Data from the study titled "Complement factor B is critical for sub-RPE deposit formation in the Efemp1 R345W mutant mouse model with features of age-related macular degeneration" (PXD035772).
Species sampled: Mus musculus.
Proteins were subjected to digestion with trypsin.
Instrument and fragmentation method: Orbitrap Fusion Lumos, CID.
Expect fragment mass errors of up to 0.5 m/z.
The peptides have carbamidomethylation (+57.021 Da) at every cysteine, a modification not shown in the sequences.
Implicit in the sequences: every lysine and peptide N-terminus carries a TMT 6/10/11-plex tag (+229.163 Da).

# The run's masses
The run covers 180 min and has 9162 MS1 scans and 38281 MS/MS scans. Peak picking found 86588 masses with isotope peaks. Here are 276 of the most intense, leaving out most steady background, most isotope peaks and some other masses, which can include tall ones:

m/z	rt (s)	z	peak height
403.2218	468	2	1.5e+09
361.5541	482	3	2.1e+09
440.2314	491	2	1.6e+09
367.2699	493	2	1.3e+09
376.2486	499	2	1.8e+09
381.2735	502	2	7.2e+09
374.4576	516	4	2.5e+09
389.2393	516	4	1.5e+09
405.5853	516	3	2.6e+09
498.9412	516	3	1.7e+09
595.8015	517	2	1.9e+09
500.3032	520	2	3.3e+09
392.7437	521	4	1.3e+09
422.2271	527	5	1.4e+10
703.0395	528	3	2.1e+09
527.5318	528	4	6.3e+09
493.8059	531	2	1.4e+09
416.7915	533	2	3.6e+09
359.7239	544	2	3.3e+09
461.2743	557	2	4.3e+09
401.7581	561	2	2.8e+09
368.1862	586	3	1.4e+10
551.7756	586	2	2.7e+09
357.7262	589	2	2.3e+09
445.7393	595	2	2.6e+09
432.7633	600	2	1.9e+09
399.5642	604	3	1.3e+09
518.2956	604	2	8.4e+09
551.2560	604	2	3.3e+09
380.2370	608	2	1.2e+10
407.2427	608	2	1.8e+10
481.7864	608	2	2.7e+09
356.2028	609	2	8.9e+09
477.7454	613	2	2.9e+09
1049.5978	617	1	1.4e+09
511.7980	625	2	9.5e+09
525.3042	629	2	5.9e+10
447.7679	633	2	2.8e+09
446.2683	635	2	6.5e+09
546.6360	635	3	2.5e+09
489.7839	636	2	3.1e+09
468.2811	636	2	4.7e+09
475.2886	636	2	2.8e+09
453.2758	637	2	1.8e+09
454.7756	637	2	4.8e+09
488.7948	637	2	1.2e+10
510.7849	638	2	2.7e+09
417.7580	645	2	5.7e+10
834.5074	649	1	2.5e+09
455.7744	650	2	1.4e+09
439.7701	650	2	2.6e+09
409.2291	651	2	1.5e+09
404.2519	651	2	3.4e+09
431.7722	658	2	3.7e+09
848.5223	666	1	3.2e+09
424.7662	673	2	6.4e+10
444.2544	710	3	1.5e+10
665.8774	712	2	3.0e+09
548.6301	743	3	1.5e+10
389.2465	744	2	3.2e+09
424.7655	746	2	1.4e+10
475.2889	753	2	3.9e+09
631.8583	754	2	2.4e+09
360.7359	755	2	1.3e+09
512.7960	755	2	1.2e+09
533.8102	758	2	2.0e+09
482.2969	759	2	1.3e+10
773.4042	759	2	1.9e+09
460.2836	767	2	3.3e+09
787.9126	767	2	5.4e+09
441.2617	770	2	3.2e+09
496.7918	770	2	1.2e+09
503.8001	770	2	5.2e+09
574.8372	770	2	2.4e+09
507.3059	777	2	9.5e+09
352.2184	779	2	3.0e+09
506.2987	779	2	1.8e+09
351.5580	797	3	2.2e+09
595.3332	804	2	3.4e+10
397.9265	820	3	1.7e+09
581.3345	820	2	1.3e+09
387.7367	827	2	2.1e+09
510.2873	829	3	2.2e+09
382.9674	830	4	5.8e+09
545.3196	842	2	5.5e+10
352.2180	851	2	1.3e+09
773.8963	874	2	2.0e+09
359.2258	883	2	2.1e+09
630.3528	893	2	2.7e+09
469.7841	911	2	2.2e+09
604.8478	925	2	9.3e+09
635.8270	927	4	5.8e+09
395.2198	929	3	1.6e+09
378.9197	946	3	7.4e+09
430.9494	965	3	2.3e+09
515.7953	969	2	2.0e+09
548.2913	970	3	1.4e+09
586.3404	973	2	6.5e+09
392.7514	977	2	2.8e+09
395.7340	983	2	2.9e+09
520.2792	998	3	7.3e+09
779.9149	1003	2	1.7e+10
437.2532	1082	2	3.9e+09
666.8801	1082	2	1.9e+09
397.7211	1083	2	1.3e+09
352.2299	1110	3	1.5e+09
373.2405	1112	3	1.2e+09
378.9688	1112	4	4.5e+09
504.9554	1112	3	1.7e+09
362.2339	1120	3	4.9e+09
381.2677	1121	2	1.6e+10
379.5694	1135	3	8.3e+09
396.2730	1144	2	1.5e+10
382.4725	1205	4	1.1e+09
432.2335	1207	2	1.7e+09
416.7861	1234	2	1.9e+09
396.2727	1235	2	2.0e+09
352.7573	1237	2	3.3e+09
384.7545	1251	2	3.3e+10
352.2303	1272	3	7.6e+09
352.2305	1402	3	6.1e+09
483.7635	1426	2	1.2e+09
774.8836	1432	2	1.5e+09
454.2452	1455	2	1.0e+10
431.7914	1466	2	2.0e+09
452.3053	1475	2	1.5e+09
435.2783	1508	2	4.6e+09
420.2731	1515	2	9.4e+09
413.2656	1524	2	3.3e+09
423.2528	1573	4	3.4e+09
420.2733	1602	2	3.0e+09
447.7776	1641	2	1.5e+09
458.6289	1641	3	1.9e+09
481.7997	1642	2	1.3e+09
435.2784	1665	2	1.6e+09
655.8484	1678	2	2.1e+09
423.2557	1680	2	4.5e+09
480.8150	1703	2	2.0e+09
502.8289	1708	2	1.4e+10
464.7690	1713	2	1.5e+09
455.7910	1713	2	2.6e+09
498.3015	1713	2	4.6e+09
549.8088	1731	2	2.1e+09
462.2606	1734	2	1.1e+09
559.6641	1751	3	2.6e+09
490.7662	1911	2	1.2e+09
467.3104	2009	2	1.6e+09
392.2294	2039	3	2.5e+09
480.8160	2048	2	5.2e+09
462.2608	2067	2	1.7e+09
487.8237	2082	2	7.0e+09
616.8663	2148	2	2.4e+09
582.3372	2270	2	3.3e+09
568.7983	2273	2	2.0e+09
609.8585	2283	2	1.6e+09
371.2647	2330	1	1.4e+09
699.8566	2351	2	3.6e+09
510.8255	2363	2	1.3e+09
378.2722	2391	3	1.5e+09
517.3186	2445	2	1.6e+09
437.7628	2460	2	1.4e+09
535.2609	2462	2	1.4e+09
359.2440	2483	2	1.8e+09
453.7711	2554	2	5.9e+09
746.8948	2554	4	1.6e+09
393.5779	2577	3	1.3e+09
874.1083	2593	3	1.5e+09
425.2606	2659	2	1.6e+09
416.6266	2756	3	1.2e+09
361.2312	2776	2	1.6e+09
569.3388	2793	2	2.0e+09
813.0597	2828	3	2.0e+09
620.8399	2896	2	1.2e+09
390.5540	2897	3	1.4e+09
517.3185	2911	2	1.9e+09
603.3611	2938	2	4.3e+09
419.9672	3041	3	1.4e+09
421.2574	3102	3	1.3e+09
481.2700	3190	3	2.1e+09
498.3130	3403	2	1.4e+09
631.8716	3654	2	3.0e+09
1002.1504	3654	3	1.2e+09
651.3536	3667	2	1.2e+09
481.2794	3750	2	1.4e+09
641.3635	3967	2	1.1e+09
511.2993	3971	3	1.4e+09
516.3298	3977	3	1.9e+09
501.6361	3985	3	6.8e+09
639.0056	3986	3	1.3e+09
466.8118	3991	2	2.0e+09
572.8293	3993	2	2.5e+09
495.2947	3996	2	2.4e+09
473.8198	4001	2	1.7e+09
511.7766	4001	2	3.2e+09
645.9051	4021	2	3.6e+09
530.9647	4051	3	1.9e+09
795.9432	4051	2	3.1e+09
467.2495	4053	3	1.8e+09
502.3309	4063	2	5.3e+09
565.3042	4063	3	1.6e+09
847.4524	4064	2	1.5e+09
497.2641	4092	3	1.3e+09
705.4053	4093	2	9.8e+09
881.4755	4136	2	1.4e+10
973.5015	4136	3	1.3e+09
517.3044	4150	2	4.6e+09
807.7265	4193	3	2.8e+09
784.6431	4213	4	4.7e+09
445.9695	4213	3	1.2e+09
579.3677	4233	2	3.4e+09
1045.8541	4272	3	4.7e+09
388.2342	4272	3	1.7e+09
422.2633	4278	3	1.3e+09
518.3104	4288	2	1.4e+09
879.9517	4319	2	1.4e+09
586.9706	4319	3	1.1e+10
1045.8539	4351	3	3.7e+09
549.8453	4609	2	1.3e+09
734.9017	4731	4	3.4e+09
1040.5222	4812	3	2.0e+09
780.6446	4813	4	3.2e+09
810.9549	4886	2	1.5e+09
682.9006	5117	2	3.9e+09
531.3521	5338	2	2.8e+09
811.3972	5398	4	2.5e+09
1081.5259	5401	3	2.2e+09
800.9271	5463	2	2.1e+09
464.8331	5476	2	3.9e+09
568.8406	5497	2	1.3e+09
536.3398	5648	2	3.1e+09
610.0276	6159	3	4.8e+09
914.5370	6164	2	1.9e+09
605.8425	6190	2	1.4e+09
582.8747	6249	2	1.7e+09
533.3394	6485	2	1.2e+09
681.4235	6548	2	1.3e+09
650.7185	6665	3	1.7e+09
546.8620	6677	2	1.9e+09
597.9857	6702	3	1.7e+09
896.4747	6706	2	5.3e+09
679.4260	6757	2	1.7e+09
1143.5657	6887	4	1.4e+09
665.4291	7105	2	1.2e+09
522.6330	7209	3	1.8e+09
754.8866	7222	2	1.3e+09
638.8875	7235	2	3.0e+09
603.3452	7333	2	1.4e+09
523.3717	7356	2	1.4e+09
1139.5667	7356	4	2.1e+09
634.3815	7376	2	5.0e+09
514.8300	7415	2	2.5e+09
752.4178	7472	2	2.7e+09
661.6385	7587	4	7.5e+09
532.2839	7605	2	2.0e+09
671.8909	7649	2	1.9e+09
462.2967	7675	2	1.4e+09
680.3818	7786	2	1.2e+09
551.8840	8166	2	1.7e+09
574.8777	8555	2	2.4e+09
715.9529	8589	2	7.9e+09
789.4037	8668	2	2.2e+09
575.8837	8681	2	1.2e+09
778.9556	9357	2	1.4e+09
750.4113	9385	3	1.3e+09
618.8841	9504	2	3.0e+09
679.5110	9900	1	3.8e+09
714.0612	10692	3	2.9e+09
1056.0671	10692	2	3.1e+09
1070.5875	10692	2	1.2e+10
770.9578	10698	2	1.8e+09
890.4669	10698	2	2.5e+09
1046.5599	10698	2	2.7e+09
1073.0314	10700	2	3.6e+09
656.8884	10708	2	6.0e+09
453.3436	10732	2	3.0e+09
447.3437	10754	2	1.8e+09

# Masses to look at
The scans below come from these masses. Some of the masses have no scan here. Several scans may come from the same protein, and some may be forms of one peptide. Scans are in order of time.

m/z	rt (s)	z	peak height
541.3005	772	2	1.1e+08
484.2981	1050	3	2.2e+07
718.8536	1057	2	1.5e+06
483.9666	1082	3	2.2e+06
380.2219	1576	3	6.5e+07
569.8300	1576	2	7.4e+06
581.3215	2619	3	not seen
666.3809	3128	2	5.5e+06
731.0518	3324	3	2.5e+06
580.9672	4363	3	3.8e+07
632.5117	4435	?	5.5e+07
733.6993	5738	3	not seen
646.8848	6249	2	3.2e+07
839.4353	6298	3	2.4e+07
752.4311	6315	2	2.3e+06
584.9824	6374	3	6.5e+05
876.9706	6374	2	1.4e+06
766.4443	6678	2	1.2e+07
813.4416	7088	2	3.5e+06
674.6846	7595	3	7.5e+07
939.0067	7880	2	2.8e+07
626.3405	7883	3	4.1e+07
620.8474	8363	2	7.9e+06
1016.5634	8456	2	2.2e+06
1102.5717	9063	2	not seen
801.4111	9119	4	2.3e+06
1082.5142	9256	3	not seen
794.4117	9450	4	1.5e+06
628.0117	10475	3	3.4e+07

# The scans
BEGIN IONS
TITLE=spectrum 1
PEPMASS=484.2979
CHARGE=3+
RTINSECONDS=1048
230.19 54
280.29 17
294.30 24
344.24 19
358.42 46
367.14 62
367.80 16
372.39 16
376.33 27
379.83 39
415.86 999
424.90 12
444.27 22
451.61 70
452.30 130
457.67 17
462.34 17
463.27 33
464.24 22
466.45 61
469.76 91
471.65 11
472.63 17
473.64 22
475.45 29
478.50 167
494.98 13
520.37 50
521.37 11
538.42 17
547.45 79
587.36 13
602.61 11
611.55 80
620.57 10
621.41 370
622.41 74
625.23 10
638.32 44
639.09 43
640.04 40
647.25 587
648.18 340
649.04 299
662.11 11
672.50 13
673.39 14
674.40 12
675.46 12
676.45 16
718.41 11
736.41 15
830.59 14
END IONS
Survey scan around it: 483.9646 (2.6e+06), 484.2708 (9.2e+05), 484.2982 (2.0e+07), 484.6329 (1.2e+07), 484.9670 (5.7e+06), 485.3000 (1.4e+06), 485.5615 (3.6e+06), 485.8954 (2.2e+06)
Matches:
* KQN[Deamidated]TGSK (0.99)
Peak annotations: [(415.86, "b3^2"), (621.41, "y4"), (478.50, "precursor-H2O^3"), (622.41, "y4 iso1"), (466.45, "b4^2"), (520.37, "y3"), (463.27, "y2"), (376.33, "y1"), (294.30, "b1^2"), (521.37, "y3 iso1")]

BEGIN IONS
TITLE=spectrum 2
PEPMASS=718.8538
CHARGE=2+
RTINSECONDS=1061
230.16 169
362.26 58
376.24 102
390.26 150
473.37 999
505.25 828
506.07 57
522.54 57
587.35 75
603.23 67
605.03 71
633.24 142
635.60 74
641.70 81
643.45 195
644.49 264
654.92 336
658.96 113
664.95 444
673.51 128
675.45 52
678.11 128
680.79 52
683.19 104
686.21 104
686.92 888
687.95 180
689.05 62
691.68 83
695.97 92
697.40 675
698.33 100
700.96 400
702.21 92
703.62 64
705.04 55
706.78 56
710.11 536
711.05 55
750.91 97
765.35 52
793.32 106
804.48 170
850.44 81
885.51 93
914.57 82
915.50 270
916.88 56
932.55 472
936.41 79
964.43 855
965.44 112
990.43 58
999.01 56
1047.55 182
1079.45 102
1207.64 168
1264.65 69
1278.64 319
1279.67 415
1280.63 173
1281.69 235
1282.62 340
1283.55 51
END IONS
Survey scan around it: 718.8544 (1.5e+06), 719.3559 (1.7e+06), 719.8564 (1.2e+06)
Matches:
* CDQCGNPK (0.99)
Peak annotations: [(473.37, "y2"), (964.43, "b6"), (505.25, "b2"), (710.11, "precursor-H2O^2"), (932.55, "y6"), (915.50, "y6-NH3"), (644.49, "y4"), (1047.55, "y7"), (804.48, "y5"), (390.26, "b1"), (633.24, "b3"), (965.44, "b6 iso1"), (793.32, "b4"), (376.24, "y1"), (850.44, "b5"), (936.41, "a6"), (587.35, "y3"), (362.26, "a1"), (506.07, "b2 iso1"), (765.35, "a4")]

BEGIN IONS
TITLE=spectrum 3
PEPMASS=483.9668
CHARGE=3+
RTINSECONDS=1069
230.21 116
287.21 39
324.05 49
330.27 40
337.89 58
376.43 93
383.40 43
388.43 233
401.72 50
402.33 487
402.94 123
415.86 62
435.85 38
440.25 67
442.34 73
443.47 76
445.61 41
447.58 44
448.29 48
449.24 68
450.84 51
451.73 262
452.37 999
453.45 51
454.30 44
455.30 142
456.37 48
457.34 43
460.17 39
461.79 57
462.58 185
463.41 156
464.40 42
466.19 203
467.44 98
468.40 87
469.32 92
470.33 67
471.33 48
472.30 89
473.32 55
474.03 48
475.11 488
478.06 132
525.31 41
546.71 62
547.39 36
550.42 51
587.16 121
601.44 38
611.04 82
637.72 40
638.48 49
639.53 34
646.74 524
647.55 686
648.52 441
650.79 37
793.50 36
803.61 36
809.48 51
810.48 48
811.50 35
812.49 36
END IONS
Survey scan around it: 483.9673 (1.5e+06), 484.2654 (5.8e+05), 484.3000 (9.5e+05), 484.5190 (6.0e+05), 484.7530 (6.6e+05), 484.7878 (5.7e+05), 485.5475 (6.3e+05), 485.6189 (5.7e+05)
Matches:
* KSEPSSK (0.99)
Peak annotations: [(647.55, "y4"), (646.74, "a2"), (402.33, "b3^2"), (478.06, "precursor-H2O^3"), (376.43, "y1"), (550.42, "y3"), (803.61, "b3")]

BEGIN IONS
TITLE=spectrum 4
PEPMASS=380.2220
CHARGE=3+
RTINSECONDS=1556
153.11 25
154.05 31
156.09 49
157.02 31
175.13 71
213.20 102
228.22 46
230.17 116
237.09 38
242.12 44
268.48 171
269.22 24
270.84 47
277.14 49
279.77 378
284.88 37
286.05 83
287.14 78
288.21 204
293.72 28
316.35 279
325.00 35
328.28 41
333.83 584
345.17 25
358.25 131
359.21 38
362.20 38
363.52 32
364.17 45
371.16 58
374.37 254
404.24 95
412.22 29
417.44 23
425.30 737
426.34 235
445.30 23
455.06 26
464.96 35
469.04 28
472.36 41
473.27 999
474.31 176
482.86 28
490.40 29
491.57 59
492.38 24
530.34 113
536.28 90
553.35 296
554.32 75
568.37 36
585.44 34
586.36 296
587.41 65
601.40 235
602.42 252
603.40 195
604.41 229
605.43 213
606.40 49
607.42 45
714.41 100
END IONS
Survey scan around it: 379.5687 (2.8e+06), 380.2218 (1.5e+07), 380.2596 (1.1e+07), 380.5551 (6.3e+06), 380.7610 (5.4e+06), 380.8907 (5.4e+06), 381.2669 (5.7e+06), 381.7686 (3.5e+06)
Matches:
* QDIQHLR (0.99)
Peak annotations: [(473.27, "b2"), (425.30, "y3"), (333.83, "y5^2"), (553.35, "y4"), (586.36, "b3"), (374.37, "precursor-H2O^3"), (288.21, "y2"), (474.31, "b2 iso1"), (358.25, "b1"), (213.20, "y3^2"), (714.41, "b4"), (536.28, "y4-NH3"), (554.32, "y4 iso1"), (175.13, "y1"), (587.41, "b3 iso1"), (277.14, "y4^2"), (359.21, "b1 iso1"), (568.37, "b3-H2O"), (482.86, "b6^2"), (445.30, "a2")]

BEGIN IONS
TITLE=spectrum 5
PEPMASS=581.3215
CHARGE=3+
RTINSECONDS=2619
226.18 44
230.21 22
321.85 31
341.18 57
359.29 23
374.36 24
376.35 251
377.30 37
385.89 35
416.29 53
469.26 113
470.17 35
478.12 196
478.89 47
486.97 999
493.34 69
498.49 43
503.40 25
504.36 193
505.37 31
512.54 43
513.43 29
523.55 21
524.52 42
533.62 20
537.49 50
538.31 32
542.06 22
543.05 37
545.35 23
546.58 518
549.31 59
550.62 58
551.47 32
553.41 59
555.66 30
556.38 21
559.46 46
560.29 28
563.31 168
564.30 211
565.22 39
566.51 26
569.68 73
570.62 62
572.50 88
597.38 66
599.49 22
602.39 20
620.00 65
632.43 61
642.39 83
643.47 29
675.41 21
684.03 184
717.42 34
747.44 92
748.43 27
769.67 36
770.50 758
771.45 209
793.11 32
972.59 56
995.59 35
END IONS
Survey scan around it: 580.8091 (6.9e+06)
Matches:
* VSPEQPQDQQK (0.99)
Peak annotations: [(486.97, "y6^2"), (770.50, "b5"), (546.58, "b8-H2O^2"), (376.35, "y1"), (771.45, "b5 iso1"), (478.12, "y6-H2O^2 or y6-NH3^2"), (504.36, "y2"), (684.03, "b10^2"), (747.44, "y4"), (642.39, "b4"), (632.43, "y3"), (972.59, "y6"), (416.29, "b2"), (377.30, "y1 iso1"), (995.59, "b7"), (505.37, "y2 iso1"), (643.47, "b4 iso1"), (748.43, "y4 iso1"), (359.29, "y1-NH3")]

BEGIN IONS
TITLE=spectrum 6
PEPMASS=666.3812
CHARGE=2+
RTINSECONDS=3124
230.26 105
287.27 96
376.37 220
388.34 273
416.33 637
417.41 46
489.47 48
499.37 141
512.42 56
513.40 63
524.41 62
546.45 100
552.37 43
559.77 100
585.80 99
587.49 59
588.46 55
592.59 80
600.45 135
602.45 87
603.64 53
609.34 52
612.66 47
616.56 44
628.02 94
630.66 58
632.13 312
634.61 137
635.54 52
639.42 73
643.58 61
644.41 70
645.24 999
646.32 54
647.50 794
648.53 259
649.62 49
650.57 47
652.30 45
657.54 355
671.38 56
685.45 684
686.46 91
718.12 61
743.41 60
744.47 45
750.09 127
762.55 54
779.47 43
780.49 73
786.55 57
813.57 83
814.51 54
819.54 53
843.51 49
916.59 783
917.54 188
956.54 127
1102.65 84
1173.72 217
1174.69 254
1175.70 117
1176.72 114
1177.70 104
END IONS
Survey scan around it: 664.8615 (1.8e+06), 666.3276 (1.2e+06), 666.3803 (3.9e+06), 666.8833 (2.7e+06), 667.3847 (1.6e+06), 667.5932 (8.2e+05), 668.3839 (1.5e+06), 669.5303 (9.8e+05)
Matches: unidentified

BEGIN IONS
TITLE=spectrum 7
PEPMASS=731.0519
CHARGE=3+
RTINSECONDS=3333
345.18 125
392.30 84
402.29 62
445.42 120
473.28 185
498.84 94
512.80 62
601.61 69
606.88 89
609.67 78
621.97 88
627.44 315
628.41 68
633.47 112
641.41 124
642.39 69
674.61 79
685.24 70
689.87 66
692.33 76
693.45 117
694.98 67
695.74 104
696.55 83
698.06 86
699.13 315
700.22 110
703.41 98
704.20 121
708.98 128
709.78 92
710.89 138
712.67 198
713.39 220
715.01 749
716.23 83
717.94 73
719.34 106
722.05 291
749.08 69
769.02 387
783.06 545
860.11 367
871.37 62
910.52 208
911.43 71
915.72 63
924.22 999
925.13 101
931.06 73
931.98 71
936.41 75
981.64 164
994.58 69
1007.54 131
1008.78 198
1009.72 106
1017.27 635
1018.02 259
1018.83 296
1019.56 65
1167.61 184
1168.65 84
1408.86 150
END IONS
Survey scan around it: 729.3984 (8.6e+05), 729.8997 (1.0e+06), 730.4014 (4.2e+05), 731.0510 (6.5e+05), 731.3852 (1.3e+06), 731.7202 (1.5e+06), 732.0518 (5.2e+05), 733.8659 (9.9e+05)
Matches:
* DGAP[Oxidation]GRPGAP[Oxidation]GSP[Oxidation]GLPGQIGR (0.35)
* DGAPGRP[Oxidation]GAP[Oxidation]GSP[Oxidation]GLPGQIGR (0.30)
* DGAPGRP[Oxidation]GAP[Oxidation]GSPGLP[Oxidation]GQIGR (0.05)
Peak annotations for the first candidate: [(924.22, "y20^2 or b18^2"), (783.06, "b15^2"), (860.11, "y18^2 or b17^2"), (627.44, "y6"), (910.52, "y9"), (473.28, "y4 or b3"), (1167.61, "y12"), (1007.54, "b9-NH3"), (345.18, "y3 or b1"), (641.41, "b12^2"), (698.06, "b13^2"), (1168.65, "y12 iso1"), (936.41, "b8-NH3"), (911.43, "y9 iso1"), (628.41, "y6 iso1"), (512.80, "b9^2"), (402.29, "b2")]

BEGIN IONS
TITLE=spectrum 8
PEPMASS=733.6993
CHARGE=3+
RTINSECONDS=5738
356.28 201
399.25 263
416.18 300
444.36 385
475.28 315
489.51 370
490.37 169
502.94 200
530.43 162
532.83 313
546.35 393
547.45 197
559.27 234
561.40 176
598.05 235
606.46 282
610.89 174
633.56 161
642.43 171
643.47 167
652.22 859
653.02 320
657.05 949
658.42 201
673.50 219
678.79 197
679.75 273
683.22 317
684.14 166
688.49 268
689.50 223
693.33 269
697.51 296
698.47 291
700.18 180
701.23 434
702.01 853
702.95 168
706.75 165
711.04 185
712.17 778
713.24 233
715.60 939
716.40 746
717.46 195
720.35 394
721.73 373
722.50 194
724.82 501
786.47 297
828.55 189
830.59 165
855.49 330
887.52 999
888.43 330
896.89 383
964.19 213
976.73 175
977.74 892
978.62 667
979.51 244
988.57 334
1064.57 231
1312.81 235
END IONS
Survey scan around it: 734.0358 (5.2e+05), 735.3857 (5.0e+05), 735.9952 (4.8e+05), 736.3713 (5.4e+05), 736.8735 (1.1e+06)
Matches:
* ATQQQYDFTPTQASVER (0.90)
Peak annotations: [(887.52, "y8"), (657.05, "b9^2"), (444.36, "y8^2"), (988.57, "y9"), (855.49, "b13^2"), (888.43, "y8 iso1"), (786.47, "b5"), (606.46, "b8^2"), (1312.81, "b9"), (1064.57, "b7"), (658.42, "b4"), (561.40, "y5"), (530.43, "b3")]

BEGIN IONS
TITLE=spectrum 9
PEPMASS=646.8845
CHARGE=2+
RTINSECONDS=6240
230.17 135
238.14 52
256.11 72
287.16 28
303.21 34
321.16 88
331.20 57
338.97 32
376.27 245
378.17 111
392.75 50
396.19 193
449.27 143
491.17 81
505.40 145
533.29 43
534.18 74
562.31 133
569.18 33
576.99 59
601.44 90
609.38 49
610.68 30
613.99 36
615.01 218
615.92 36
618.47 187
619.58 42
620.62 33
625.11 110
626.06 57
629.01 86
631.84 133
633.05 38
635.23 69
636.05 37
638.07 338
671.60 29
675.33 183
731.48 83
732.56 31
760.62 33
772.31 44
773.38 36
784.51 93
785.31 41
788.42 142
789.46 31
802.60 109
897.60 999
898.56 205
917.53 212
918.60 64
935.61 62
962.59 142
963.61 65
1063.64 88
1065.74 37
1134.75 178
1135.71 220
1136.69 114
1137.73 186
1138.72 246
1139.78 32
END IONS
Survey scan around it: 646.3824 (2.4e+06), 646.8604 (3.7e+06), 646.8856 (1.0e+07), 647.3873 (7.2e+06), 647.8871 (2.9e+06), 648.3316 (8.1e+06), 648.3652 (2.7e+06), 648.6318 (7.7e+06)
Matches:
* TCALLEK (0.99)
Peak annotations: [(638.07, "precursor-H2O^2"), (376.27, "y1"), (917.53, "b6"), (618.47, "y3"), (675.33, "b4"), (505.40, "y2"), (788.42, "b5"), (962.59, "y6"), (562.31, "b3"), (802.60, "y5"), (784.51, "y5-H2O"), (601.44, "y3-NH3"), (731.48, "y4"), (491.17, "b2"), (963.61, "y6 iso1"), (918.60, "b6 iso1"), (331.20, "b1"), (619.58, "y3 iso1"), (303.21, "a1"), (789.46, "b5 iso1"), (732.56, "y4 iso1")]

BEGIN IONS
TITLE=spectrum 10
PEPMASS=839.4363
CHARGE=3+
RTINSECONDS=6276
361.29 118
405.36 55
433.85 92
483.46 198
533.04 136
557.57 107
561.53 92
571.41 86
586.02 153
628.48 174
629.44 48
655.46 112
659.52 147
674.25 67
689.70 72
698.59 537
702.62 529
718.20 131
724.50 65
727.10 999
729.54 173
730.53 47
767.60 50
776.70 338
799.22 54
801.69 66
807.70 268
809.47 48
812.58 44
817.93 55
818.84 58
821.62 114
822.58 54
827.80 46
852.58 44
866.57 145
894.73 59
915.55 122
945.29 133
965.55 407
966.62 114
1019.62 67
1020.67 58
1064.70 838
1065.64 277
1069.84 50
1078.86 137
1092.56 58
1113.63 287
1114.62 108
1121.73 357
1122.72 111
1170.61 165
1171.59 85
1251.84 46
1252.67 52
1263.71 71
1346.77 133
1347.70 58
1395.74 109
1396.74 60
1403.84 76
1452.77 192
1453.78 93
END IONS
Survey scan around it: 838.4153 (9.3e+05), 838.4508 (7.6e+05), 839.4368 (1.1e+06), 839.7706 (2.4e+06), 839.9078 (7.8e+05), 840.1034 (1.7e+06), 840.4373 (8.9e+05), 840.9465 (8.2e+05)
Matches:
* TGPP[Oxidation]GPGGVVGPQGPTGETGPIGER (0.55)
* TGPPGP[Oxidation]GGVVGPQGPTGETGPIGER (0.15)
Peak annotations for the first candidate: [(727.10, "y15^2"), (1064.70, "b10"), (698.59, "y14^2"), (702.62, "b14^2"), (965.55, "b9"), (1121.73, "b11"), (776.70, "y16^2"), (1113.63, "y11"), (1065.64, "b10 iso1"), (483.46, "b9^2"), (1452.77, "y15"), (628.48, "y6"), (729.54, "y7"), (1170.61, "y12"), (586.02, "y12^2"), (866.57, "b8"), (1078.86, "b22^2"), (533.04, "b10^2"), (1346.77, "b13"), (945.29, "b19^2"), (915.55, "y9"), (361.29, "y3"), (966.62, "b9 iso1"), (655.46, "b5"), (1122.72, "b11 iso1"), (1395.74, "y14"), (1114.62, "y11 iso1"), (557.57, "y11^2"), (1453.78, "y15 iso1"), (433.85, "b8^2"), (561.53, "b11^2"), (571.41, "y5"), (1171.59, "y12 iso1"), (1403.84, "b14"), (674.25, "b13^2"), (801.69, "b16^2"), (724.50, "a6"), (1396.74, "y14 iso1"), (894.73, "b18^2"), (1347.70, "b13 iso1"), (405.36, "b7^2"), (767.60, "y16-H2O^2"), (1069.84, "b22-H2O^2"), (809.47, "b7"), (629.44, "y6 iso1"), (730.53, "y7 iso1")]

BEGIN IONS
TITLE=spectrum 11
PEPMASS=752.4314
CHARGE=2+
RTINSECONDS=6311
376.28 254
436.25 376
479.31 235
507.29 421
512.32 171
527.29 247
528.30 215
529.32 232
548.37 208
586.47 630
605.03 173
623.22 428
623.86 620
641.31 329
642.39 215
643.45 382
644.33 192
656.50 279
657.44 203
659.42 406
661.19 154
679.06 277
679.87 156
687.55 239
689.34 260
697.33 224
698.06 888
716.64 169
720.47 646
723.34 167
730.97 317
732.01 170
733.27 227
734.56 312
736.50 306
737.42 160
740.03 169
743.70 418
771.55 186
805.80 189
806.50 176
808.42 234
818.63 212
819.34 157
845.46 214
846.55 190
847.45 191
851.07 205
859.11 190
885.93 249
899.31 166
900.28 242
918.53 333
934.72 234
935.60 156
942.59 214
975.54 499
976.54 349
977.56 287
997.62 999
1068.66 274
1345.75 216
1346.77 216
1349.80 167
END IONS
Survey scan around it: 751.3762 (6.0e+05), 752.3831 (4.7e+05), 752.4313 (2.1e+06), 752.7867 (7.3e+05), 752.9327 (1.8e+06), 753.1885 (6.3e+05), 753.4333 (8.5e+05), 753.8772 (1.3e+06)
Matches: not identified

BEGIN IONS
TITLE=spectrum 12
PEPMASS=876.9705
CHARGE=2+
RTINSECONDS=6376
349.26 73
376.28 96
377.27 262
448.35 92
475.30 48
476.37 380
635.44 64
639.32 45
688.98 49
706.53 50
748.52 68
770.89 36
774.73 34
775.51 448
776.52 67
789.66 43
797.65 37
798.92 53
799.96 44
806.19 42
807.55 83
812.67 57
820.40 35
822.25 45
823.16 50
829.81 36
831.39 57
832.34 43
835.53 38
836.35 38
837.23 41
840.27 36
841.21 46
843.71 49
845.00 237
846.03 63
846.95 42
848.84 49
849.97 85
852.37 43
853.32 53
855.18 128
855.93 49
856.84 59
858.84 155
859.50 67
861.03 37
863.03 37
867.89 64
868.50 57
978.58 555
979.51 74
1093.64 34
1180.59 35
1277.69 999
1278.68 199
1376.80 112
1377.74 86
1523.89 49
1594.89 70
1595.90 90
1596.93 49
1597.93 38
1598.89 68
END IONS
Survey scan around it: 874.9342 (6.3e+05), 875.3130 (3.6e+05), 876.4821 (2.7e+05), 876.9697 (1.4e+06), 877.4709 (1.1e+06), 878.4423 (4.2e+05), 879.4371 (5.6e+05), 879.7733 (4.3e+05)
Matches:
* FVPSDGNTACVK (0.99)
Peak annotations: [(1277.69, "y10"), (978.58, "y7"), (775.51, "b5"), (476.37, "b2"), (377.27, "b1"), (1278.68, "b10"), (1376.80, "y11"), (376.28, "y1"), (448.35, "a2"), (1377.74, "b11"), (807.55, "y5"), (979.51, "y7 iso1"), (349.26, "a1"), (776.52, "b5 iso1"), (635.44, "y3"), (706.53, "y4"), (688.98, "y11^2"), (475.30, "y2"), (1180.59, "y9"), (1093.64, "y8")]

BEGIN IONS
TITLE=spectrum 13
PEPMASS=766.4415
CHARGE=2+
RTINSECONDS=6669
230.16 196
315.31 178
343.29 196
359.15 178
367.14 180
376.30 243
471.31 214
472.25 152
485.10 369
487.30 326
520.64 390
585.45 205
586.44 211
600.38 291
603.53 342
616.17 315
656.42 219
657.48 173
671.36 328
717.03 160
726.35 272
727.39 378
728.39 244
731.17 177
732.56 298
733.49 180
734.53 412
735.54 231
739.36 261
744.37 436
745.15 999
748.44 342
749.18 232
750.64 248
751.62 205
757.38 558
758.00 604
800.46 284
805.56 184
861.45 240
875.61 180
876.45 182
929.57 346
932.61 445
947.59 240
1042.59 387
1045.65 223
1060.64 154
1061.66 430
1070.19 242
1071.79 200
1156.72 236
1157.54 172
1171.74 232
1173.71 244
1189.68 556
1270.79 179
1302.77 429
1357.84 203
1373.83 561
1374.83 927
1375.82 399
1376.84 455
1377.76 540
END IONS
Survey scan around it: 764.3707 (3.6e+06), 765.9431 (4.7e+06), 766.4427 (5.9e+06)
Matches:
* EQLAEELNK (0.99)
Peak annotations: [(757.38, "precursor-H2O^2"), (932.61, "y6"), (1042.59, "b7"), (929.57, "b6"), (603.53, "y3"), (671.36, "b4"), (487.30, "b2"), (732.56, "y4"), (600.38, "b3"), (800.46, "b5"), (1173.71, "y8"), (376.30, "y1"), (861.45, "y5"), (1156.72, "b8"), (1045.65, "y7"), (586.44, "y3-NH3"), (585.45, "y3-H2O"), (733.49, "y4 iso1"), (359.15, "b1"), (1157.54, "b8 iso1")]

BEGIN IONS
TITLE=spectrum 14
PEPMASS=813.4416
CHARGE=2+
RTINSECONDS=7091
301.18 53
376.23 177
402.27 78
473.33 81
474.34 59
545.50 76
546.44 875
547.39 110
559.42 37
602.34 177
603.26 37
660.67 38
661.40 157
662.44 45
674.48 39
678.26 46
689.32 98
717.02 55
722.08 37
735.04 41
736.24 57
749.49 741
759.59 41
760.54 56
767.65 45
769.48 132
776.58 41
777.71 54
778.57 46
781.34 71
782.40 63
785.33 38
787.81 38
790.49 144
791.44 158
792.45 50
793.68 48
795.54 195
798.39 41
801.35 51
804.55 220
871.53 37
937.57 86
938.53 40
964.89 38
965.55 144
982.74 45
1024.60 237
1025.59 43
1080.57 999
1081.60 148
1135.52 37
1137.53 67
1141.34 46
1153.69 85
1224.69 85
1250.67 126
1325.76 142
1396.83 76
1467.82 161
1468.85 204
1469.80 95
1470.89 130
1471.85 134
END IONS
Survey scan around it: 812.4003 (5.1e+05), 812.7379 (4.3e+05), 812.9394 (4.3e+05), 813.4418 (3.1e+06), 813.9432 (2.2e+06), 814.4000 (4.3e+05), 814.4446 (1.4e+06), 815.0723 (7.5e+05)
Matches:
* ATAESFEDGLK (0.99)
Peak annotations: [(1080.57, "b8"), (546.44, "y3"), (1024.60, "y7"), (804.55, "precursor-H2O^2"), (376.23, "y1"), (602.34, "b4"), (661.40, "y4"), (1081.60, "b8 iso1"), (790.49, "y5"), (965.55, "b7"), (1325.76, "y10"), (1250.67, "b10"), (547.39, "y3 iso1"), (689.32, "b5"), (937.57, "y6"), (1153.69, "y8"), (1224.69, "y9"), (473.33, "b3"), (402.27, "b2"), (1137.53, "b9"), (301.18, "b1"), (662.44, "y4 iso1"), (1025.59, "y7 iso1"), (938.53, "y6 iso1"), (603.26, "b4 iso1")]

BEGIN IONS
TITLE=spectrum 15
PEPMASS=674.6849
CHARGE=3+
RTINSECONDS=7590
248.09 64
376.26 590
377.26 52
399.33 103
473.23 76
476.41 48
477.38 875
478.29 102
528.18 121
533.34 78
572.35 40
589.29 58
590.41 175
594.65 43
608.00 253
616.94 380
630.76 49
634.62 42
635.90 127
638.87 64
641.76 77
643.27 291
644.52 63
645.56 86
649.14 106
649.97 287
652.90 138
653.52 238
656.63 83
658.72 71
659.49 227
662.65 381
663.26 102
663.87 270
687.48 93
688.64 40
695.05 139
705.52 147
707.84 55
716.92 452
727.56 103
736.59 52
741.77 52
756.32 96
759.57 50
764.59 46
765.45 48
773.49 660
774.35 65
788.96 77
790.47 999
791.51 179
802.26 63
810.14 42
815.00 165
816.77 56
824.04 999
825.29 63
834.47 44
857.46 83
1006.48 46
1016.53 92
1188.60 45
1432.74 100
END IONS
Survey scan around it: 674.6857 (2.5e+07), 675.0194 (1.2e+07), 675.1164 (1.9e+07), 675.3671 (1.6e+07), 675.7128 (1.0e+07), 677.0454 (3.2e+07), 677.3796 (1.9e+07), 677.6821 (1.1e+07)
Matches:
* FGVEQPEGDEDLTK (0.99)
Peak annotations: [(790.47, "b5"), (477.38, "y2"), (773.49, "b12^2"), (376.26, "y1"), (716.92, "b11^2"), (616.94, "y9^2"), (608.00, "y9-H2O^2"), (659.49, "b10^2"), (791.51, "b5 iso1"), (590.41, "y3"), (705.52, "y4"), (478.29, "y2 iso1"), (1432.74, "b11"), (687.48, "y4-H2O"), (1016.53, "b7"), (533.34, "b3"), (707.84, "b11-H2O^2"), (736.59, "y11-H2O^2"), (1006.48, "y7"), (764.59, "b12-H2O^2"), (1188.60, "b9"), (834.47, "y5"), (572.35, "y3-H2O"), (688.64, "y4-H2O iso1")]

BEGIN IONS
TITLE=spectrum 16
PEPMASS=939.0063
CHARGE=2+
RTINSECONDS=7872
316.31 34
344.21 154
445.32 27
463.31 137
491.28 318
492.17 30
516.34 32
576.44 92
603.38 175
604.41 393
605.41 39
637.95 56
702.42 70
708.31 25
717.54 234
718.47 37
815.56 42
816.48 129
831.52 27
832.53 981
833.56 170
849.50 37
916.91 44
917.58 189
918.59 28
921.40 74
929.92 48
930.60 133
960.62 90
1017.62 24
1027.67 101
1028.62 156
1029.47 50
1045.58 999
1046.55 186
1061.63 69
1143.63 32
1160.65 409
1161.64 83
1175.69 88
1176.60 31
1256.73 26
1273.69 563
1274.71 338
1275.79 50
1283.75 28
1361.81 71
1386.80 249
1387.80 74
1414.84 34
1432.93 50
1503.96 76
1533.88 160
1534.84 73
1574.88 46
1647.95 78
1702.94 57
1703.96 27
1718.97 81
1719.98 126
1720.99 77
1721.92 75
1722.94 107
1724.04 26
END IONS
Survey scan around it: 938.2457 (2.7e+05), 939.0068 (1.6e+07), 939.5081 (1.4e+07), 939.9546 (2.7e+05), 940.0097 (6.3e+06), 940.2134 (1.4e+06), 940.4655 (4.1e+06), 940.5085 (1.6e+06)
Matches:
* NFILDQTNVSAAAQR (0.99)
Peak annotations: [(1045.58, "y10"), (832.53, "b5"), (1273.69, "y12"), (1160.65, "y11"), (604.41, "b3"), (491.28, "b2"), (1386.80, "y13"), (717.54, "b4"), (917.58, "y9"), (1046.55, "y10 iso1"), (603.38, "y6"), (833.56, "b5 iso1"), (1533.88, "y14"), (1028.62, "y10-NH3"), (344.21, "b1"), (463.31, "a2"), (816.48, "y8"), (1027.67, "y10-H2O"), (576.44, "a3"), (960.62, "b6"), (1175.69, "b8"), (1161.64, "y11 iso1"), (1503.96, "b12"), (1387.80, "y13 iso1"), (1534.84, "y14 iso1"), (1361.81, "b10"), (702.42, "y7"), (1061.63, "b7"), (1702.94, "b14"), (1029.47, "y10-NH3 iso1"), (1432.93, "b11"), (1574.88, "b13"), (815.56, "b5-NH3"), (605.41, "b3 iso1"), (718.47, "b4 iso1"), (316.31, "a1"), (1414.84, "b11-H2O"), (1143.63, "y11-NH3"), (516.34, "y5"), (1176.60, "b8 iso1"), (492.17, "b2 iso1"), (918.59, "y9 iso1"), (1703.96, "b14 iso1"), (445.32, "y4")]

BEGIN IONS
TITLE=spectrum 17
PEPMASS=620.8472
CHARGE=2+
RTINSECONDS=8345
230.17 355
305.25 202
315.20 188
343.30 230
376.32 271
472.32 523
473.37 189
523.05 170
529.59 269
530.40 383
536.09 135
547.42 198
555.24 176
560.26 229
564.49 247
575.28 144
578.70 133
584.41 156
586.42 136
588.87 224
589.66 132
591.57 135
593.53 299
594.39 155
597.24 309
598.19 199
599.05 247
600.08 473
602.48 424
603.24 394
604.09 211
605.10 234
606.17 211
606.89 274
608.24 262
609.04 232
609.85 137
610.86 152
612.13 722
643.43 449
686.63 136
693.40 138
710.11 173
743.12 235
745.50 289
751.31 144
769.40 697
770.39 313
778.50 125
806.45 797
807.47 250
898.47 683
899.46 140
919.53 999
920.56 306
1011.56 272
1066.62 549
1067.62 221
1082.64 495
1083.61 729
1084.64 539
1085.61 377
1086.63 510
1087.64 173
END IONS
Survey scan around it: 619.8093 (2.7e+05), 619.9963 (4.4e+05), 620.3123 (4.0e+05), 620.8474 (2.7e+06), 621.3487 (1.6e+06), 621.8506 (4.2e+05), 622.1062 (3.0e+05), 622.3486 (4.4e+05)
Matches:
* LEGNYLFR (0.99)
Peak annotations: [(919.53, "b6"), (806.45, "b5"), (612.13, "precursor-H2O^2"), (769.40, "y6"), (898.47, "y7"), (1066.62, "b7"), (472.32, "b2"), (643.43, "b4"), (770.39, "y6 iso1"), (920.56, "b6 iso1"), (807.47, "b5 iso1"), (343.30, "b1"), (1067.62, "b7 iso1"), (473.37, "b2 iso1"), (315.20, "a1"), (899.46, "y7 iso1")]

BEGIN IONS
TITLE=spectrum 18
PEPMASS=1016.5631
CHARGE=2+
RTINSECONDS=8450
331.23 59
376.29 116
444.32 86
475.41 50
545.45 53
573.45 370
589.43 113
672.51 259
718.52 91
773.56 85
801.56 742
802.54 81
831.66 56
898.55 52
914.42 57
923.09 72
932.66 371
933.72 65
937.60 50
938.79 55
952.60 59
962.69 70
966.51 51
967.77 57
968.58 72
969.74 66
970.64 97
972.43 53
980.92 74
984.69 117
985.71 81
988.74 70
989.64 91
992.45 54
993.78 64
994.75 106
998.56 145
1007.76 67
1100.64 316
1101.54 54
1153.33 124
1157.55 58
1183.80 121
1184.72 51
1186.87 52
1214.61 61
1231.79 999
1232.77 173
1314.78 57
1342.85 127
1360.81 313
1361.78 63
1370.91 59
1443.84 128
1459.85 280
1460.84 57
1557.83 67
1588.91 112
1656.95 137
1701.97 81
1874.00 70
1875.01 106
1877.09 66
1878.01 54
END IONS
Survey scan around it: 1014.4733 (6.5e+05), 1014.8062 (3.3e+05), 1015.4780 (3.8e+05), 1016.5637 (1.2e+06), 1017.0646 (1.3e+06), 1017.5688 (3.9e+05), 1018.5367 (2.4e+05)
Matches:
* TLEVEPSDTIENVK (0.99)
Peak annotations: [(1231.79, "y9"), (801.56, "b5"), (932.66, "y6"), (573.45, "b3"), (1100.64, "b8"), (1360.81, "y10"), (1459.85, "y11"), (672.51, "b4"), (1232.77, "y9 iso1"), (1656.95, "b13"), (1443.84, "b11"), (1342.85, "y10-H2O"), (1183.80, "b9-H2O"), (376.29, "y1"), (589.43, "y3"), (1588.91, "y12"), (718.52, "y4"), (444.32, "b2"), (773.56, "a5"), (802.54, "b5 iso1"), (1701.97, "y13"), (968.58, "b7-NH3"), (1557.83, "b12"), (1007.76, "precursor-H2O^2"), (933.72, "y6 iso1"), (1361.78, "y10 iso1"), (331.23, "b1"), (967.77, "b7-H2O"), (1314.78, "b10"), (1460.84, "y11 iso1"), (831.66, "y5"), (1101.54, "b8 iso1"), (545.45, "a3"), (898.55, "b6"), (475.41, "y2")]

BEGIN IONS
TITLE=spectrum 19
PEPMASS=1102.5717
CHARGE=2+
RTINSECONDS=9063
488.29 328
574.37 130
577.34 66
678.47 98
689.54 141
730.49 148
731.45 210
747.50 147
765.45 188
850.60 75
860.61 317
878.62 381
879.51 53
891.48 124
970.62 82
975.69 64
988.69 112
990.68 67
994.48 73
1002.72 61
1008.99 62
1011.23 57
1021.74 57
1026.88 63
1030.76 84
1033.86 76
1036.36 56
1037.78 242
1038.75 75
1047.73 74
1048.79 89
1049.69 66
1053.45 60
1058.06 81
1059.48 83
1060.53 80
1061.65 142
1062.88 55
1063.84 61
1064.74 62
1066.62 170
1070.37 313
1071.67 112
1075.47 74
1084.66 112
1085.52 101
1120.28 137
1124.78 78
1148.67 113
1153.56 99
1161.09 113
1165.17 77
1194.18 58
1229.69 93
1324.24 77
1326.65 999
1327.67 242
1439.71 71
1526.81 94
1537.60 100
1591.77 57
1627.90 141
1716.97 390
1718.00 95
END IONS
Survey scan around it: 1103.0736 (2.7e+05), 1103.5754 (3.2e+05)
Matches:
* FTVTSLPPAASAASADPESR (0.90)
Peak annotations: [(1326.65, "y14"), (1716.97, "b16"), (878.62, "b6"), (488.29, "y4"), (860.61, "b6-H2O"), (1327.67, "y14 iso1"), (765.45, "b5"), (747.50, "b5-H2O"), (1061.65, "y11"), (1627.90, "y17"), (678.47, "b4"), (1718.00, "b16 iso1"), (1526.81, "y16"), (1229.69, "y13"), (850.60, "a6"), (1439.71, "y15"), (577.34, "b3"), (975.69, "b7"), (879.51, "b6 iso1")]

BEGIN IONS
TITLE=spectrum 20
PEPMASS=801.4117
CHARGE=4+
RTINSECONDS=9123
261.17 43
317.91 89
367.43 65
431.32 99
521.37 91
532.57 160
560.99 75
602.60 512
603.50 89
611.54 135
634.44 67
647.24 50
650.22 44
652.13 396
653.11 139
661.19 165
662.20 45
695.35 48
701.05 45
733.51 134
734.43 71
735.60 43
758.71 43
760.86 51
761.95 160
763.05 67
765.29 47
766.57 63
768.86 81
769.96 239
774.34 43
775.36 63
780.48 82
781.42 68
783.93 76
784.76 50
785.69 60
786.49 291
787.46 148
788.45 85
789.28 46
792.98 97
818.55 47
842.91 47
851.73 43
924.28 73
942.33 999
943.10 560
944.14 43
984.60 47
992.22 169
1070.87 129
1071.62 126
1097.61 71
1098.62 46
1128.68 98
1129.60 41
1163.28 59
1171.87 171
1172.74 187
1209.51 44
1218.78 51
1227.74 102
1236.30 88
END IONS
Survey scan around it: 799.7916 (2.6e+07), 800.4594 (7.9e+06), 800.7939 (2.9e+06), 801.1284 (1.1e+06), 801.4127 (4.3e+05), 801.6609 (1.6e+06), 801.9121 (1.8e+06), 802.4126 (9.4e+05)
Matches:
* GPHLVQSDGTVPFW[Dioxidation]AHAGNAIPSADQIR (0.30)
Peak annotations: [(942.33, "y17^2"), (602.60, "y5"), (652.13, "b11-H2O^2"), (786.49, "y7"), (1171.87, "y22^2"), (661.19, "b11^2"), (532.57, "b8^2"), (787.46, "y7 iso1"), (611.54, "b10^2"), (733.51, "b5"), (1070.87, "y20^2"), (431.32, "b6^2"), (521.37, "b3"), (317.91, "b4^2"), (603.50, "y5 iso1"), (768.86, "b20^3"), (560.99, "b9^2"), (734.43, "b5 iso1"), (634.44, "b4"), (261.17, "b3^2")]

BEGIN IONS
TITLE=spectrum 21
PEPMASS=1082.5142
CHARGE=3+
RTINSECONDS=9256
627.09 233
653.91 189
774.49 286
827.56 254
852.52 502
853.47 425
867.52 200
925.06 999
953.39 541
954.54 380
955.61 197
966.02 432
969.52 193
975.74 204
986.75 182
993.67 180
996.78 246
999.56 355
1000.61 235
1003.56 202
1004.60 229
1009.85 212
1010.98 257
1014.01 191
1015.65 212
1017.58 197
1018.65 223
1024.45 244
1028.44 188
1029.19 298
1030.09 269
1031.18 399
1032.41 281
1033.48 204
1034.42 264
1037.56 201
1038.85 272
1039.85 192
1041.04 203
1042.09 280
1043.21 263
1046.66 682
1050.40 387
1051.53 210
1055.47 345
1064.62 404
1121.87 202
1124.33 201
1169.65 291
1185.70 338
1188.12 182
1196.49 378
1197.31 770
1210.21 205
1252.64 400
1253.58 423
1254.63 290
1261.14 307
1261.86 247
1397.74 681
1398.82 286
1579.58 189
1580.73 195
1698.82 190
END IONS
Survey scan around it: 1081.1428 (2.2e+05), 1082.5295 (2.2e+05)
Matches:
* YCGNFQAVHLQGEDPDGEATPLIAEER (0.90)
Peak annotations: [(925.06, "b14^2"), (1397.74, "y13"), (1031.18, "b16^2"), (999.56, "b6 or y9"), (1185.70, "y11"), (1169.65, "b8"), (774.49, "b11^2"), (1398.82, "y13 iso1"), (827.56, "y7"), (1261.86, "y23^2"), (1210.21, "b20^2"), (1124.33, "y21^2 or b18^2"), (867.52, "b13^2"), (1698.82, "y16"), (653.91, "b9^2"), (1188.12, "y22^2")]

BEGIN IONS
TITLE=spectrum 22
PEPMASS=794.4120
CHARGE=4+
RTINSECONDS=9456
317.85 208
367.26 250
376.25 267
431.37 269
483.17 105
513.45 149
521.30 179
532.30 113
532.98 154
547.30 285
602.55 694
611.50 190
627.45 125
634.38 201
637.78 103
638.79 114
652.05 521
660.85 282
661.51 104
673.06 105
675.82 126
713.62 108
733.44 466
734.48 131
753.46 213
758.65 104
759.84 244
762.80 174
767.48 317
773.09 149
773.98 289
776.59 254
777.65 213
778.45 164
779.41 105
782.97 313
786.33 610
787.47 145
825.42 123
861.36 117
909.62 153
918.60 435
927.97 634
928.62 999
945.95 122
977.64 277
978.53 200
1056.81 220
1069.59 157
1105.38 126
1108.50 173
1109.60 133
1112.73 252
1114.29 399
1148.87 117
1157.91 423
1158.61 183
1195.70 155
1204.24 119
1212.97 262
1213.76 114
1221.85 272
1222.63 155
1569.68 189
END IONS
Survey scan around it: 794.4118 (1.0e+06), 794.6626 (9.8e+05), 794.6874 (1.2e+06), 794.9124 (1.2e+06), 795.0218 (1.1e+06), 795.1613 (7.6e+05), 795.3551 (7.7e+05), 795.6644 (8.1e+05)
Matches:
* GPHLVQSDGTVPFW[Trp->Kynurenin]AHAGNAIPSADQIR (0.85)
Peak annotations: [(602.55, "y5"), (927.97, "y17^2"), (786.33, "y7"), (733.44, "b5"), (1157.91, "y22^2"), (1114.29, "y21^2"), (782.97, "b13^2"), (977.64, "y18^2"), (1221.85, "b10 or y23^2"), (431.37, "b6^2"), (1212.97, "y12 or y23-H2O^2"), (759.84, "b20^3"), (1056.81, "y20^2"), (317.85, "b4^2"), (634.38, "b4"), (611.50, "b10^2"), (521.30, "b3"), (513.45, "y4-H2O"), (787.47, "y7 iso1"), (734.48, "b5 iso1"), (1105.38, "y21-H2O^2"), (675.82, "y13^2"), (1148.87, "y22-H2O^2")]

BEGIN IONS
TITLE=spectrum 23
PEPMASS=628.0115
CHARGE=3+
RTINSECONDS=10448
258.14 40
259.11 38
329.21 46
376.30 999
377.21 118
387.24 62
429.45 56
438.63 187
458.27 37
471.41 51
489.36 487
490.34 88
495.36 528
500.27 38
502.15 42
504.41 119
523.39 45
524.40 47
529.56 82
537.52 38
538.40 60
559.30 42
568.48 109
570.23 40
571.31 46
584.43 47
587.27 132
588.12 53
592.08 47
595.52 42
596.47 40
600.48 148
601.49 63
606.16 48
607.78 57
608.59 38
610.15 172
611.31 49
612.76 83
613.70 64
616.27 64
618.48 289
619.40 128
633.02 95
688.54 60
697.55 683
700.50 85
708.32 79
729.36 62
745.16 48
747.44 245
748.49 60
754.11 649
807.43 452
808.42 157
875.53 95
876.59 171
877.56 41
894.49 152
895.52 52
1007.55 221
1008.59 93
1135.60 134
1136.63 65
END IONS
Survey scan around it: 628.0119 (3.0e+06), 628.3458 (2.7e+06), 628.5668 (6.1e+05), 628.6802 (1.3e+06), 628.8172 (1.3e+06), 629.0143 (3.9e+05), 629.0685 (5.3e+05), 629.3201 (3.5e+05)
Matches:
* DTDFVSLQEELK (0.99)
Peak annotations: [(376.30, "y1"), (697.55, "b10^2"), (754.11, "b11^2"), (489.36, "y2"), (807.43, "b5"), (618.48, "y3"), (747.44, "y4"), (1007.55, "b7"), (808.42, "b5 iso1"), (894.49, "b6"), (600.48, "y3-H2O"), (1135.60, "b8"), (619.40, "y3 iso1"), (504.41, "b7^2"), (377.21, "y1 iso1"), (568.48, "b8^2"), (633.02, "b9^2"), (875.53, "y5"), (1008.59, "b7 iso1"), (490.34, "y2 iso1"), (529.56, "y7-H2O^2"), (708.32, "b4"), (1136.63, "b8 iso1"), (729.36, "y4-H2O"), (538.40, "y7^2"), (748.49, "y4 iso1"), (895.52, "b6 iso1"), (471.41, "y2-H2O"), (559.30, "b8-H2O^2")]

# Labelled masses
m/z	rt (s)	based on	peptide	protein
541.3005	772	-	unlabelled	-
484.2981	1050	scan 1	KQN[Deamidated]TGSK	Hnrnpu
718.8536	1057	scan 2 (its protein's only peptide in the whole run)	CDQCGNPK	Dus1l (rests on one peptide)
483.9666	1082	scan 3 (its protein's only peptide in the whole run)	KSEPSSK	Myo9a (or a close relative) (rests on one peptide)
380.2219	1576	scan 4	QDIQHLR	Slmap
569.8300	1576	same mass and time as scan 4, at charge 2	QDIQHLR	Slmap
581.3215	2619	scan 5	VSPEQPQDQQK	Pclo
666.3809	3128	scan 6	unlabelled	-
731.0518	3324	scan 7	DGAP[Oxidation]GRPGAP[Oxidation]GSP[Oxidation]GLPGQIGR (only a guess)	Col16a1, if the peptide is right
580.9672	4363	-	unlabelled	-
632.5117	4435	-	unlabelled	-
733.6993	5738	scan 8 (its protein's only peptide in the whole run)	ATQQQYDFTPTQASVER	Prkdc (rests on one peptide)
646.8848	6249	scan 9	TCALLEK	Asph
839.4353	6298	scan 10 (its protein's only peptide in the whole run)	TGPP[Oxidation]GPGGVVGPQGPTGETGPIGER (uncertain)	Col11a1, if the peptide is right (rests on one peptide)
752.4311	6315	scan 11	unlabelled	-
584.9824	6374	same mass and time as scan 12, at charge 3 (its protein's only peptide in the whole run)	FVPSDGNTACVK	Kmt5c (rests on one peptide)
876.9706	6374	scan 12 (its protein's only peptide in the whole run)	FVPSDGNTACVK	Kmt5c (rests on one peptide)
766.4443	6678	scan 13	EQLAEELNK	Akap9
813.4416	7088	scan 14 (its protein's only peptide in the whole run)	ATAESFEDGLK	Ncor1 (rests on one peptide)
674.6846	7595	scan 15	FGVEQPEGDEDLTK	Polr2a
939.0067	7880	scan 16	NFILDQTNVSAAAQR	Hnrnpu
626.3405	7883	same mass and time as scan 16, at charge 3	NFILDQTNVSAAAQR	Hnrnpu
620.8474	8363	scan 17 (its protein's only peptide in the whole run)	LEGNYLFR	Lrrc20 (rests on one peptide)
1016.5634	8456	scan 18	TLEVEPSDTIENVK	Rps27a (or a close relative)
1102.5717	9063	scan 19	FTVTSLPPAASAASADPESR	Slc12a5
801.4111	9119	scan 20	GPHLVQSDGTVPFW[Dioxidation]AHAGNAIPSADQIR (only a guess)	Lman1, if the peptide is right
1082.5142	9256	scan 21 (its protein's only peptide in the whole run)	YCGNFQAVHLQGEDPDGEATPLIAEER	Wdfy4 (rests on one peptide)
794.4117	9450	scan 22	GPHLVQSDGTVPFW[Trp->Kynurenin]AHAGNAIPSADQIR	Lman1
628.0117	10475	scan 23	DTDFVSLQEELK	Slmap

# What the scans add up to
- Scans 1 and 16: 2 peptides of Heterogeneous nuclear ribonucleoprotein U (Hnrnpu, Q8VEK3). These scans cover residues 552-566 and 658-664 of its 800 residues.
- Scans 4 and 23: 2 peptides of Sarcolemmal membrane-associated protein (Slmap, Q3URD3). These scans cover residues 514-520 and 616-627 of its 845 residues.